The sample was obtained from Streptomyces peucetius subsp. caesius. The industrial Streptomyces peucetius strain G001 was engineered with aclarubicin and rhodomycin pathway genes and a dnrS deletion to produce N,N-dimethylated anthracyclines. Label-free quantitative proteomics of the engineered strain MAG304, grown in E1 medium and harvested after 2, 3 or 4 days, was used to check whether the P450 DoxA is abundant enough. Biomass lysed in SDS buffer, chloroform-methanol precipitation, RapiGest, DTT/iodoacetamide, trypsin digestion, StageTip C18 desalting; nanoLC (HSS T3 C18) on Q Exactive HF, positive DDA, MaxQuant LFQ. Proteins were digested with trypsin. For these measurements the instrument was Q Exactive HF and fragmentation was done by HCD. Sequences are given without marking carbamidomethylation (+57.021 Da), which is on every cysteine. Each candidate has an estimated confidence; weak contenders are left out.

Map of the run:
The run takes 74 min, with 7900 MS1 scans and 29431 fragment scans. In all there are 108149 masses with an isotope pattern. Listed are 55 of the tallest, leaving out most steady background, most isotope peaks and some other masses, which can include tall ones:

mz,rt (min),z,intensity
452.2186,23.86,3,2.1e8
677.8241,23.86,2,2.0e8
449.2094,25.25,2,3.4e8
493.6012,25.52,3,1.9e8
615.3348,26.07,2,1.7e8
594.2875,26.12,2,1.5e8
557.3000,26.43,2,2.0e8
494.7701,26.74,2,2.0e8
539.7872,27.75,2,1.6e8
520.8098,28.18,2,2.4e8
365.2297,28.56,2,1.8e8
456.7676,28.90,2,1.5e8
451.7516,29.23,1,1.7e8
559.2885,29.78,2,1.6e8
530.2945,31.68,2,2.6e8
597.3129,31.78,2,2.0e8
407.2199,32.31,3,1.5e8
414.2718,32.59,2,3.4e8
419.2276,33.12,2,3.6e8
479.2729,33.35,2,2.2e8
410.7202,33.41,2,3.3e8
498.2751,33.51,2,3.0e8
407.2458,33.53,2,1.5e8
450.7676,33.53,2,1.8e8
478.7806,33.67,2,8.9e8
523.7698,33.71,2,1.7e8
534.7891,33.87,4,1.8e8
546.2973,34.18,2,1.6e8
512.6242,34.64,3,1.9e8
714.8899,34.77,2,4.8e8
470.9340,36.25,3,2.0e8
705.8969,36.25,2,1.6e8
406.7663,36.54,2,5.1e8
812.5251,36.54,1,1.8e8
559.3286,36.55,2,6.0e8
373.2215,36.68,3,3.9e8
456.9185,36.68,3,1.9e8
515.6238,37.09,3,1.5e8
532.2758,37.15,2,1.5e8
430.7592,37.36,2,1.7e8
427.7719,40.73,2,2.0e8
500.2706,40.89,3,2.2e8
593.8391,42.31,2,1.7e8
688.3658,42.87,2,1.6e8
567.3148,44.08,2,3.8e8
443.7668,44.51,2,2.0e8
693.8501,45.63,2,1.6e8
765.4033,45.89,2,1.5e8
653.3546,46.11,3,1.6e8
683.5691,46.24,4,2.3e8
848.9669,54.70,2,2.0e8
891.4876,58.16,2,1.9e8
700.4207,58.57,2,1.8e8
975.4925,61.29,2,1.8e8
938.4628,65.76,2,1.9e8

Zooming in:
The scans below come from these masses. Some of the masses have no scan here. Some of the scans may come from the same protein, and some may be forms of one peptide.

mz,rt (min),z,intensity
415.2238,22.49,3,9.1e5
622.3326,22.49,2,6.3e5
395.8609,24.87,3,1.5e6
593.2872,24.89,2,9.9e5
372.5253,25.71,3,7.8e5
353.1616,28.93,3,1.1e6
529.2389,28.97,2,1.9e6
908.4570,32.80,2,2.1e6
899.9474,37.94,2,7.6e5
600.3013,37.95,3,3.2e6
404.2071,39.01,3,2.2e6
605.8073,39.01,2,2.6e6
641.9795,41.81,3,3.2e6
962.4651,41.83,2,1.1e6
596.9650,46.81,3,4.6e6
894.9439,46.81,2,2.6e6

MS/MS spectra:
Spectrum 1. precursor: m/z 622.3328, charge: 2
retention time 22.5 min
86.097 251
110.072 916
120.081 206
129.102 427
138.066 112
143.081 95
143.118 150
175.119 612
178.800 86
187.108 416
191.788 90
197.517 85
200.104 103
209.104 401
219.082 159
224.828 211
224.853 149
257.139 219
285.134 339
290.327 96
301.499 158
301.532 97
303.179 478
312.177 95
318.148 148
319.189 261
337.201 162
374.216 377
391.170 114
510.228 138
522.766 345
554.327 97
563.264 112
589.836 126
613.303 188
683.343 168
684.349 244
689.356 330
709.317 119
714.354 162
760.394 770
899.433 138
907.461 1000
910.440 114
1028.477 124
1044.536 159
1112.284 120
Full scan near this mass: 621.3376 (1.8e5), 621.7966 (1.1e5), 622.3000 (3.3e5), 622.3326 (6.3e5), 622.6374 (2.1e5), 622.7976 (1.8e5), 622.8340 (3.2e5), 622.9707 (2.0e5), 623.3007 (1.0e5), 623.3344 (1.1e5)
Top candidate: KAHFASLDAQR
P(correct): 0.99
Source protein: DUF349 domain-containing protein (OGH68_06205, A0ABY6I2P8)
Assignments:
  175.12 y(1)
  303.18 y(2)
  374.22 y(3)
  689.36 y(6)
  760.39 y(7)
  907.46 y(8)
  1044.54 y(9)
  522.77 y(9) 2+
  337.20 b(3)
  319.19 b(3)-H2O
  200.10 internal AQ
  209.10 internal AH
  257.14 internal HF-CO
  285.13 internal HF
  86.10 immonium L/I
  110.07 immonium H
  120.08 immonium F

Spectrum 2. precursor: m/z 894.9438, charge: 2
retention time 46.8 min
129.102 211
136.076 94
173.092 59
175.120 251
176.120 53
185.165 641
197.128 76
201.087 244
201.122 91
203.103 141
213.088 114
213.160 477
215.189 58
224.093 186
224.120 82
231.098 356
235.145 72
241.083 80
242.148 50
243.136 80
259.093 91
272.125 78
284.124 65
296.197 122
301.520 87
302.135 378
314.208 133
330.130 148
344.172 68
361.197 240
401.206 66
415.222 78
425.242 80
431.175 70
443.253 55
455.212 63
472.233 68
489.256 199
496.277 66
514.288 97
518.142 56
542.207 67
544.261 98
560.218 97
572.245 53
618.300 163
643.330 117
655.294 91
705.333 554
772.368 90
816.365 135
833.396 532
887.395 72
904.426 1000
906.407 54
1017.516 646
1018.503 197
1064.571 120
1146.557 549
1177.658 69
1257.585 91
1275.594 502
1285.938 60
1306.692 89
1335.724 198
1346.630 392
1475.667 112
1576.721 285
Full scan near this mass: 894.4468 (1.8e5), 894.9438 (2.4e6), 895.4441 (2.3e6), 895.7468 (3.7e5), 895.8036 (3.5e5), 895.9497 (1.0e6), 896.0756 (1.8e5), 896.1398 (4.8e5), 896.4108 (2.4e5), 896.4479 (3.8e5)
Top candidate: LVTEAEELAQSEQWR
P(correct): 0.99
Source protein: DUF349 domain-containing protein (OGH68_06205, A0ABY6I2P8)
Assignments:
  175.12 y(1)
  361.20 y(2)
  489.26 y(3)
  618.30 y(4)
  705.33 y(5)
  833.40 y(6)
  904.43 y(7)
  1017.52 y(8)
  1146.56 y(9)
  1275.59 y(10)
  1346.63 y(11)
  1475.67 y(12)
  1576.72 y(13)
  213.16 b(2)
  314.21 b(3)
  443.25 b(4)
  514.29 b(5)
  643.33 b(6)
  772.37 b(7)
  344.17 y(2)-NH3
  472.23 y(3)-NH3
  816.37 y(6)-NH3
  887.40 y(7)-NH3
  1257.59 y(10)-H2O
  296.20 b(3)-H2O
  425.24 b(4)-H2O
  496.28 b(5)-H2O
  185.17 a(2)
  173.09 internal EA-CO
  201.09 internal EA
  201.12 internal VT
  203.10 internal TE-CO
  213.09 internal TE-H2O
  231.10 internal TE
  241.08 internal EE-H2O
  243.14 internal EL
  259.09 internal EE
  284.12 internal TEA-H2O
  302.14 internal TEA
  330.13 internal EAE
  401.21 internal VTEA
  431.18 internal TEAE

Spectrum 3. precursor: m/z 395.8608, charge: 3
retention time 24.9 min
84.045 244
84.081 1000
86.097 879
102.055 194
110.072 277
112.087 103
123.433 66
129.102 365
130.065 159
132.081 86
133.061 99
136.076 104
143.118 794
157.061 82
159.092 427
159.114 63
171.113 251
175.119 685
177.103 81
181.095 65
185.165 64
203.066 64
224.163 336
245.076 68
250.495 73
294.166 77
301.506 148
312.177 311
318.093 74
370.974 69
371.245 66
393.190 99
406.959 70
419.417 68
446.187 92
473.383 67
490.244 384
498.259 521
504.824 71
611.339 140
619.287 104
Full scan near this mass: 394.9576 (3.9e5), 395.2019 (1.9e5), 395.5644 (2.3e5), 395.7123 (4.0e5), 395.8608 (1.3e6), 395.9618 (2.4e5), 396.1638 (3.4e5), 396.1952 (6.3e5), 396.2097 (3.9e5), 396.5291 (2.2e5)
Top candidate: KSDDELWHR
P(correct): 0.99
Source protein: DUF349 domain-containing protein (OGH68_06205, A0ABY6I2P8)
Assignments:
  175.12 y(1)
  312.18 y(2)
  498.26 y(3)
  611.34 y(4)
  446.19 b(4)
  294.17 y(2)-H2O
  318.09 internal SDD
  84.05 immonium E-H2O
  84.08 immonium K-NH3
  86.10 immonium L/I
  102.06 immonium E
  110.07 immonium H
  112.09 immonium R-NH3
  159.09 immonium W

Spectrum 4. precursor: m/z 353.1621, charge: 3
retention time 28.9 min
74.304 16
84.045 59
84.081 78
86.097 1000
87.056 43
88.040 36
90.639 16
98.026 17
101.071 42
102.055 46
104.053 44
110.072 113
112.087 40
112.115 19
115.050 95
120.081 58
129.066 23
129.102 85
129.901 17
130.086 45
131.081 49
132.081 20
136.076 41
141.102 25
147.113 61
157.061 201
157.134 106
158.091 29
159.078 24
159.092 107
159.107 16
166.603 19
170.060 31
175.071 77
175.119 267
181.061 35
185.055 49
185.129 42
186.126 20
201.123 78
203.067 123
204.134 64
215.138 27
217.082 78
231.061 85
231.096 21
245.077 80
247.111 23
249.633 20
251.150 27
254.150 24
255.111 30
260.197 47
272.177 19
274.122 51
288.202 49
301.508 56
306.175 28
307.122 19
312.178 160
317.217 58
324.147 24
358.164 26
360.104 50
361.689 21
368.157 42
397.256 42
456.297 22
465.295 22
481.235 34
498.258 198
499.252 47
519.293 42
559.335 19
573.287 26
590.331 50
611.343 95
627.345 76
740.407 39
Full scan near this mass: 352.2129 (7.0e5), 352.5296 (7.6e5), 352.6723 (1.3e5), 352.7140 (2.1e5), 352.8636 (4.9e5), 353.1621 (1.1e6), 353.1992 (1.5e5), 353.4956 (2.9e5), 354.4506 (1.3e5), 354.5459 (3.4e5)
Relative to scan 3, this peptide measures about 128.10 Da lighter. Shared peaks include that scan's y(1), y(2), y(3) and y(4).
Top candidate: SDDELWHR
P(correct): 0.99
Source protein: DUF349 domain-containing protein (OGH68_06205, A0ABY6I2P8)
Assignments:
  175.12 y(1)
  312.18 y(2)
  498.26 y(3)
  249.63 y(3) 2+
  611.34 y(4)
  306.18 y(4) 2+
  203.07 b(2)
  158.09 y(1)-NH3
  481.24 y(3)-NH3
  361.69 y(5)-H2O 2+
  185.06 b(2)-H2O
  175.07 a(2)
  217.08 internal DE-CO
  231.06 internal DD
  245.08 internal DE
  324.15 internal WH
  358.16 internal DEL
  360.10 internal DDE
  84.05 immonium E-H2O
  86.10 immonium L/I
  88.04 immonium D
  102.06 immonium E
  110.07 immonium H
  112.09 immonium R-NH3
  159.09 immonium W

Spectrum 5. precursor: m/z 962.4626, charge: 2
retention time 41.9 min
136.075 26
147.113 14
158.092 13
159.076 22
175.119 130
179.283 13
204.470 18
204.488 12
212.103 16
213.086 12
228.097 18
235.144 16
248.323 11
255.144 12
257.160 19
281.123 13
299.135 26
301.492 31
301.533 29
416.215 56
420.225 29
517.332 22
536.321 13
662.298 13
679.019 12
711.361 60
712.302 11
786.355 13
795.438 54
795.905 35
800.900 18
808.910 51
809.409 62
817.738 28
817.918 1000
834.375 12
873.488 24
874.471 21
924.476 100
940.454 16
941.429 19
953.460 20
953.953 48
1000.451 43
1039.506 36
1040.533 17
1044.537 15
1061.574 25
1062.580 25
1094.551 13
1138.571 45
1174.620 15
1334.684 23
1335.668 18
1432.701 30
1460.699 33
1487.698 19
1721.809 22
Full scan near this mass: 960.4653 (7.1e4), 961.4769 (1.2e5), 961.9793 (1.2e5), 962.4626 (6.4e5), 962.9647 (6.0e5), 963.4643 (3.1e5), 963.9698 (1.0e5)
Top candidate: SSDPWGRVDETGTVYVR
P(correct): 0.99
Source protein: DUF349 domain-containing protein (OGH68_06205, A0ABY6I2P8)
Assignments:
  175.12 y(1)
  536.32 y(4)
  795.44 y(7)
  924.48 y(8)
  1039.51 y(9)
  1138.57 y(10)
  817.92 y(14) 2+
  786.36 b(7)
  1000.45 b(9)
  158.09 y(1)-NH3
  257.16 y(2)-NH3
  420.23 y(3)-NH3
  1334.68 y(12)-NH3
  808.91 y(14)-H2O 2+
  809.41 y(14)-NH3 2+
  953.46 p-H2O 2+
  953.95 p-NH3 2+
  159.08 internal TG
  213.09 internal DP
  711.36 internal PWGRVD
  136.08 immonium Y

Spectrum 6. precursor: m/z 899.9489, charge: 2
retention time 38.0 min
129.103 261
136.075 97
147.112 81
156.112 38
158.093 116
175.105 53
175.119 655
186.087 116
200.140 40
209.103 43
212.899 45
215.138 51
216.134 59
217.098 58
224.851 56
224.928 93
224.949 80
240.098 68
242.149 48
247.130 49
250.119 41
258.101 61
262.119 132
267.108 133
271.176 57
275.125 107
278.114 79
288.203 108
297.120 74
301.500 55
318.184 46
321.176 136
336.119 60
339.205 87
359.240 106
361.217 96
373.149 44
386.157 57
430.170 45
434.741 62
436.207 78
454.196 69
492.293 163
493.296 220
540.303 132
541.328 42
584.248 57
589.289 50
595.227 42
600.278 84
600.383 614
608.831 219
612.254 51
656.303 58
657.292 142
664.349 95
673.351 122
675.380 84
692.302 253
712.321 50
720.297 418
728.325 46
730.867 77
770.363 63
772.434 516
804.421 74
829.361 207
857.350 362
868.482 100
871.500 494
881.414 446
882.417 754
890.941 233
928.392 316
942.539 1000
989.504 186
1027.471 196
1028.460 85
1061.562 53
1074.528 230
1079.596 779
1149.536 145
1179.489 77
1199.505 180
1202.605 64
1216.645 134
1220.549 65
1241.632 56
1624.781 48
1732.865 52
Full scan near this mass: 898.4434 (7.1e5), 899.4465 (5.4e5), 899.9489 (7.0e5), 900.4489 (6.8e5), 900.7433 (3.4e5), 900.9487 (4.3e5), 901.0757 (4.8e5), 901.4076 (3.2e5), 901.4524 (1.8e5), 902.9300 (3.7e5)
Top candidate: (pyro)-QQVDEHHAVGDLQALR
P(correct): 0.99
Source protein: DUF349 domain-containing protein (OGH68_06205, A0ABY6I2P8)
Assignments:
  175.12 y(1)
  288.20 y(2)
  359.24 y(3)
  600.38 y(5)
  772.43 y(7)
  871.50 y(8)
  942.54 y(9)
  1079.60 y(10)
  540.30 y(10) 2+
  1216.65 y(11)
  608.83 y(11) 2+
  673.35 y(12) 2+
  730.87 y(13) 2+
  240.10 b(2)
  454.20 b(4)
  720.30 b(6)
  857.35 b(7)
  928.39 b(8)
  1027.47 b(9)
  1199.51 b(11)
  1624.78 b(15)
  158.09 y(1)-NH3
  271.18 y(2)-NH3
  664.35 y(12)-H2O 2+
  712.32 b(13)-NH3 2+
  692.30 a(6)
  829.36 a(7)
  890.94 p-H2O 2+
  209.10 internal HA
  242.15 internal LQ
  247.13 internal HH-CO
  267.11 internal EH
  275.13 internal HH
Probable second peptide in the scan: NANWHPENTDLSTACGQENSISVR [z=3] - b(2) 186.09, y(3) 361.22, y(6) 675.38, y(7) 804.42, y(9) 989.50, y(10) 1149.54, b(10) 1179.49

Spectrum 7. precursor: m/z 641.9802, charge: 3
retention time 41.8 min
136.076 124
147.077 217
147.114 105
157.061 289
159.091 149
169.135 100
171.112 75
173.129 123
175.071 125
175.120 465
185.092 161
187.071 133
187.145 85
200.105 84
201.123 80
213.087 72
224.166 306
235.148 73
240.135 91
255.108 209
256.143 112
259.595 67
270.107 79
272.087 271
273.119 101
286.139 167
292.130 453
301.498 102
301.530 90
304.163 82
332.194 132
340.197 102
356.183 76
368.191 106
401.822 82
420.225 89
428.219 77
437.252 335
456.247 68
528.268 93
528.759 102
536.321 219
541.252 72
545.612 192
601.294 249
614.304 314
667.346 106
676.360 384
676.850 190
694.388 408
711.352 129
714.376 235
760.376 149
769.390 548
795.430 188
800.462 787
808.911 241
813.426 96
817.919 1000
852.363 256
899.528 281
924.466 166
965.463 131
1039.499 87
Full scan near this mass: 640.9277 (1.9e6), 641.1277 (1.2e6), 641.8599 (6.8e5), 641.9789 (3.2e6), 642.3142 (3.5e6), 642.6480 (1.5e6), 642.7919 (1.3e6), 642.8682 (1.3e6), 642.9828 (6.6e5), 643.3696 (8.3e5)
The same neutral mass as scan 5, in a different charge state and at about the same time. Recurring here: scan 5's y(1), y(4), y(7), y(8), y(9) and y(14) 2+.
Top candidate: SSDPWGRVDETGTVYVR
P(correct): 0.99
Source protein: DUF349 domain-containing protein (OGH68_06205, A0ABY6I2P8)
Assignments:
  175.12 y(1)
  437.25 y(3)
  536.32 y(4)
  694.39 y(6)
  795.43 y(7)
  924.47 y(8)
  1039.50 y(9)
  676.36 y(12) 2+
  769.39 y(13) 2+
  817.92 y(14) 2+
  545.61 y(14) 3+
  175.07 b(2)
  420.23 y(3)-NH3
  667.35 y(12)-H2O 2+
  760.38 y(13)-H2O 2+
  808.91 y(14)-H2O 2+
  157.06 b(2)-H2O
  272.09 b(3)-H2O
  147.08 a(2)
  173.13 internal TV-CO
  185.09 internal DP-CO
  201.12 internal TV
  213.09 internal DP
  136.08 immonium Y
  159.09 immonium W

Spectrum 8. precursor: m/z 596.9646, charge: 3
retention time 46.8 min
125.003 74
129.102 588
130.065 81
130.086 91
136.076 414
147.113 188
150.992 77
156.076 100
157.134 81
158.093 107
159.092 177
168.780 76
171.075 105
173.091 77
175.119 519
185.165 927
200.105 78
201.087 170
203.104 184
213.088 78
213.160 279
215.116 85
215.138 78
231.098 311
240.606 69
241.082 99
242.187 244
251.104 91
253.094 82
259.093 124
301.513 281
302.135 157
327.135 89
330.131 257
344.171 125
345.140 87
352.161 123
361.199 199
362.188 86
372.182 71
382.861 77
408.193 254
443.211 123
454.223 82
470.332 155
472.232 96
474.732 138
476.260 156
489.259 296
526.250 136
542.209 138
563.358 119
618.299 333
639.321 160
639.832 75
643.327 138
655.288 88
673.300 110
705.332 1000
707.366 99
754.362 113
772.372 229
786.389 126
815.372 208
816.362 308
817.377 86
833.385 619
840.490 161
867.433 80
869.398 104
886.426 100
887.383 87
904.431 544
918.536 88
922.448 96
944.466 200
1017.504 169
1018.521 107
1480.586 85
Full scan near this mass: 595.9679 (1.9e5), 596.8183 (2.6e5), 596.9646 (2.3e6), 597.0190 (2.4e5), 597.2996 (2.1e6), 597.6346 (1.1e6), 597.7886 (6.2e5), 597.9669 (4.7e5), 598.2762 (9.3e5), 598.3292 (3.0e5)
Same neutral mass as scan 2, in a different charge state and at about the same time. Shared peaks include that scan's y(1), y(2), y(3), y(4), y(5), y(6), y(7) and y(8).
Top candidate: LVTEAEELAQSEQWR
P(correct): 0.99
Source protein: DUF349 domain-containing protein (OGH68_06205, A0ABY6I2P8)
Assignments:
  175.12 y(1)
  361.20 y(2)
  489.26 y(3)
  618.30 y(4)
  705.33 y(5)
  833.39 y(6)
  904.43 y(7)
  1017.50 y(8)
  526.25 y(13) 3+
  213.16 b(2)
  643.33 b(6)
  772.37 b(7)
  158.09 y(1)-NH3
  344.17 y(2)-NH3
  472.23 y(3)-NH3
  815.37 y(6)-H2O
  816.36 y(6)-NH3
  408.19 y(6)-H2O 2+
  886.43 y(7)-H2O
  887.38 y(7)-NH3
  754.36 b(7)-H2O
  867.43 b(8)-H2O
  185.17 a(2)
  173.09 internal EA-CO
  200.11 internal AQ
  201.09 internal EA
  203.10 internal TE-CO
  213.09 internal TE-H2O
  231.10 internal TE
  241.08 internal EE-H2O
  259.09 internal EE
  302.14 internal TEA
  330.13 internal EAE
  345.14 internal QSE
  443.21 internal AEEL
  159.09 immonium W
Probable second peptide in the scan: YSSAFYGPFR [z=2] - b(2) 251.10, y(4) 476.26, y(5) 639.32, y(6) 786.39, y(8) 944.47

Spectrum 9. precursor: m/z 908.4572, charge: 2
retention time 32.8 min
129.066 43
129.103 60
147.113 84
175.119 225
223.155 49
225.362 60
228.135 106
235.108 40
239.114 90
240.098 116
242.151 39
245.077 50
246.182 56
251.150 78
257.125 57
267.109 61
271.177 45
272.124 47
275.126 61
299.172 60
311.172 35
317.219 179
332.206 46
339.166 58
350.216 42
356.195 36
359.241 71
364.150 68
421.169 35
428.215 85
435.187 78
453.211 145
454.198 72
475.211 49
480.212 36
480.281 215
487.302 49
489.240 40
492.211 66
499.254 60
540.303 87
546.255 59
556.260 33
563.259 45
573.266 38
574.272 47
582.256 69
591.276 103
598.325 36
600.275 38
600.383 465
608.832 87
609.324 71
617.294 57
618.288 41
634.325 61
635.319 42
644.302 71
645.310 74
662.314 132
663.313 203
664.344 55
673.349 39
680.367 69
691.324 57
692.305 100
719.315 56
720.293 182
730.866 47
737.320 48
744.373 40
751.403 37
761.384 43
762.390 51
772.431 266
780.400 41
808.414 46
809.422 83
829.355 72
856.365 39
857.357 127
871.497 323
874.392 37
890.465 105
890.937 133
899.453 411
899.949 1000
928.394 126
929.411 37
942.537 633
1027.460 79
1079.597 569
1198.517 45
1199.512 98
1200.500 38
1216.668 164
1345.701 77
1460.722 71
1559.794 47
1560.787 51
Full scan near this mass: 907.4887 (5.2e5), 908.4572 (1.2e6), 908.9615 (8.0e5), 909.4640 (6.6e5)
Relative to scan 6, the neutral mass is about 17.02 Da heavier. Shared peaks include scan 6's y(8), y(9), y(10), y(10) 2+, y(11), y(11) 2+, y(12) 2+ and y(13) 2+. Moved by the same mass: that scan's b(6) to 737.32.
Top candidate: QQVDEHHAVGDLQALR
P(correct): 0.99
Source protein: DUF349 domain-containing protein (OGH68_06205, A0ABY6I2P8)
Assignments:
  175.12 y(1)
  359.24 y(3)
  487.30 y(4)
  600.38 y(5)
  772.43 y(7)
  871.50 y(8)
  942.54 y(9)
  1079.60 y(10)
  540.30 y(10) 2+
  1216.67 y(11)
  608.83 y(11) 2+
  1345.70 y(12)
  673.35 y(12) 2+
  1460.72 y(13)
  730.87 y(13) 2+
  1559.79 y(14)
  780.40 y(14) 2+
  257.13 b(2)
  356.20 b(3)
  737.32 b(6)
  271.18 y(2)-NH3
  664.34 y(12)-H2O 2+
  239.11 b(2)-H2O
  240.10 b(2)-NH3
  339.17 b(3)-NH3
  453.21 b(4)-H2O
  454.20 b(4)-NH3
  582.26 b(5)-H2O
  719.32 b(6)-H2O
  720.29 b(6)-NH3
  856.37 b(7)-H2O
  857.36 b(7)-NH3
  928.39 b(8)-NH3
  1027.46 b(9)-NH3
  1198.52 b(11)-H2O
  1199.51 b(11)-NH3
  899.45 p-H2O 2+
  899.95 p-NH3 2+
  228.14 internal QV
  242.15 internal LQ
  245.08 internal DE
  267.11 internal EH
  272.12 internal VGD
  275.13 internal HH
  428.22 internal DLQA
  1560.79 y(14) isotope

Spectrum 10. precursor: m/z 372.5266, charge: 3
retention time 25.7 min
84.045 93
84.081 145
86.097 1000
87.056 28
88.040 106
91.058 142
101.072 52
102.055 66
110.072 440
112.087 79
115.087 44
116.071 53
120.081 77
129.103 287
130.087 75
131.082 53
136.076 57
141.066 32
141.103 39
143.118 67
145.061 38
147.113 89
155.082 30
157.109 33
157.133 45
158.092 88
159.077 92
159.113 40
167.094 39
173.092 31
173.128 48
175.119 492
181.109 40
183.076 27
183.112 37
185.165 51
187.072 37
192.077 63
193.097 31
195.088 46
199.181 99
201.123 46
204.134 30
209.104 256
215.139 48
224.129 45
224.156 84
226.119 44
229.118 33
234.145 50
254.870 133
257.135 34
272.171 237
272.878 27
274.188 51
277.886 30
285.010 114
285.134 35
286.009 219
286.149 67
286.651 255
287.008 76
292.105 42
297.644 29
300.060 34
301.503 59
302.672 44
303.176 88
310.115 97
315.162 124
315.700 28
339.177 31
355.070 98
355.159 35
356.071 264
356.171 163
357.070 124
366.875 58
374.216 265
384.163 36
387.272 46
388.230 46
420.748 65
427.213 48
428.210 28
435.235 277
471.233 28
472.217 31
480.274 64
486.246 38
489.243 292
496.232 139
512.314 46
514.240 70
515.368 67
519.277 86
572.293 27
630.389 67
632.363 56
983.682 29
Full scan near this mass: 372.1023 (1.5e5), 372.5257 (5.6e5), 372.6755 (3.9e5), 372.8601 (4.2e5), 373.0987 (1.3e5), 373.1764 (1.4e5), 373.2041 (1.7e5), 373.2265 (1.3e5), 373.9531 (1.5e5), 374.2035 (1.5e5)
Compared with scan 1, the neutral mass is about 128.09 Da lighter. The peaks in common include scan 1's y(1), y(2) and y(3). Moved by the same mass: that scan's b(3) to 209.10 (b(2) here).
Top candidate: AHFASLDAQR
P(correct): 0.99
Source protein: DUF349 domain-containing protein (OGH68_06205, A0ABY6I2P8)
Assignments:
  175.12 y(1)
  303.18 y(2)
  374.22 y(3)
  489.24 y(4)
  209.10 b(2)
  356.17 b(3)
  427.21 b(4)
  514.24 b(5)
  471.23 b(9) 2+
  157.11 y(1)-H2O
  158.09 y(1)-NH3
  286.15 y(2)-NH3
  472.22 y(4)-NH3
  496.23 b(5)-H2O
  181.11 a(2)
  486.25 a(5)
  84.05 immonium Q-NH3
  86.10 immonium L/I
  88.04 immonium D
  101.07 immonium Q
  110.07 immonium H
  112.09 immonium R-NH3
  120.08 immonium F

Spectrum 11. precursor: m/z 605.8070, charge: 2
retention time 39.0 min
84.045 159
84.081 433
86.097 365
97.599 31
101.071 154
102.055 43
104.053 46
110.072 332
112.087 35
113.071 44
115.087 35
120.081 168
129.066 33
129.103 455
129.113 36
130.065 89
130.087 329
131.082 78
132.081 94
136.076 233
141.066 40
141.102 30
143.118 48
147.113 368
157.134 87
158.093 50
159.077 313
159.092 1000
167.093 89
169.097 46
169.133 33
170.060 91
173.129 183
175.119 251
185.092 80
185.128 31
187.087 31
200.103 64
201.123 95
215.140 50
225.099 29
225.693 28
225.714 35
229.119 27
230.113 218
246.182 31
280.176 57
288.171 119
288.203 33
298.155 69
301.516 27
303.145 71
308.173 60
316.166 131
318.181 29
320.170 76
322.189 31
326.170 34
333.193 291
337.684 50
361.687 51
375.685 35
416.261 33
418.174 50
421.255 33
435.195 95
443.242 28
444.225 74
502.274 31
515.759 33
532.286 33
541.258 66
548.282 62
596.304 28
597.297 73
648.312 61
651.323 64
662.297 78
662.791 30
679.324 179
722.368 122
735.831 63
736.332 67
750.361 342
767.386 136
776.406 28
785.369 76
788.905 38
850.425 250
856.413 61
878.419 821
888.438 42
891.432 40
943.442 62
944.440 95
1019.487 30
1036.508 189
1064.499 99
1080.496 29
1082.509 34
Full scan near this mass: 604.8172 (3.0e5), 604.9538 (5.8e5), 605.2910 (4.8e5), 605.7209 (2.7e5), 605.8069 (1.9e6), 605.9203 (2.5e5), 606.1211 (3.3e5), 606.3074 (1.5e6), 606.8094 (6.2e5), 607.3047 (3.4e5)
Top candidate: YRDLMAQWK
P(correct): 0.99
Source protein: DUF349 domain-containing protein (OGH68_06205, A0ABY6I2P8)
Assignments:
  147.11 y(1)
  333.19 y(2)
  532.29 y(4)
  776.41 y(6)
  891.43 y(7)
  320.17 b(2)
  435.20 b(3)
  548.28 b(4)
  679.32 b(5)
  750.36 b(6)
  375.69 b(6) 2+
  878.42 b(7)
  1064.50 b(8)
  129.10 y(1)-H2O
  130.09 y(1)-NH3
  316.17 y(2)-NH3
  443.24 y(3)-H2O
  444.23 y(3)-NH3
  515.76 y(8)-NH3 2+
  303.15 b(2)-NH3
  418.17 b(3)-NH3
  662.30 b(5)-NH3
  722.37 a(6)
  850.43 a(7)
  1036.51 a(8)
  597.30 p-NH3 2+
  200.10 internal AQ
  201.12 internal DL-CO
  229.12 internal DL
  84.05 immonium Q-NH3
  84.08 immonium K-NH3
  86.10 immonium L/I
  101.07 immonium Q
  104.05 immonium M
  112.09 immonium R-NH3
  129.11 immonium R
  136.08 immonium Y
  159.09 immonium W
Probable second peptide in the scan: TGAIFGGEHSAHYYFR [z=3] - b(2) 159.08, y(1) 175.12, b(3) 230.11, y(2) 322.19, y(4) 648.31, y(5) 785.37, y(6) 856.41, y(7) 943.44, y(8) 1080.50

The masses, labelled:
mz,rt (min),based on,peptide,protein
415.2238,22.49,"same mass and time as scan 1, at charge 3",KAHFASLDAQR,DUF349 domain-containing protein (A0ABY6I2P8)
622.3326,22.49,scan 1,KAHFASLDAQR,DUF349 domain-containing protein (A0ABY6I2P8)
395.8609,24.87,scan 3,KSDDELWHR,DUF349 domain-containing protein (A0ABY6I2P8)
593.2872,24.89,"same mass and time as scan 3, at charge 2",KSDDELWHR,DUF349 domain-containing protein (A0ABY6I2P8)
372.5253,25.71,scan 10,AHFASLDAQR,DUF349 domain-containing protein (A0ABY6I2P8)
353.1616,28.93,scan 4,SDDELWHR,DUF349 domain-containing protein (A0ABY6I2P8)
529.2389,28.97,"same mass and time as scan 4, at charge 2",SDDELWHR,DUF349 domain-containing protein (A0ABY6I2P8)
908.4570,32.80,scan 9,QQVDEHHAVGDLQALR,DUF349 domain-containing protein (A0ABY6I2P8)
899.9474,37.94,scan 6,(pyro)-QQVDEHHAVGDLQALR,DUF349 domain-containing protein (A0ABY6I2P8)
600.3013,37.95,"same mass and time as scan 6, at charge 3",(pyro)-QQVDEHHAVGDLQALR,DUF349 domain-containing protein (A0ABY6I2P8)
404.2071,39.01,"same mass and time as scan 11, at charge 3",YRDLMAQWK,DUF349 domain-containing protein (A0ABY6I2P8)
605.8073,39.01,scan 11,YRDLMAQWK,DUF349 domain-containing protein (A0ABY6I2P8)
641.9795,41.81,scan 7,SSDPWGRVDETGTVYVR,DUF349 domain-containing protein (A0ABY6I2P8)
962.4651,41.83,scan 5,SSDPWGRVDETGTVYVR,DUF349 domain-containing protein (A0ABY6I2P8)
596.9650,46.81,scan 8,LVTEAEELAQSEQWR,DUF349 domain-containing protein (A0ABY6I2P8)
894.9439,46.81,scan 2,LVTEAEELAQSEQWR,DUF349 domain-containing protein (A0ABY6I2P8)

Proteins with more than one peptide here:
- Scans 1, 2, 3, 4, 5, 6, 7, 8, 9, 10 and 11: 8 peptides of DUF349 domain-containing protein (OGH68_06205, A0ABY6I2P8). These scans cover residues 2-18, 78-93, 128-142, 164-172, 185-195 and 225-233 of its 409 residues.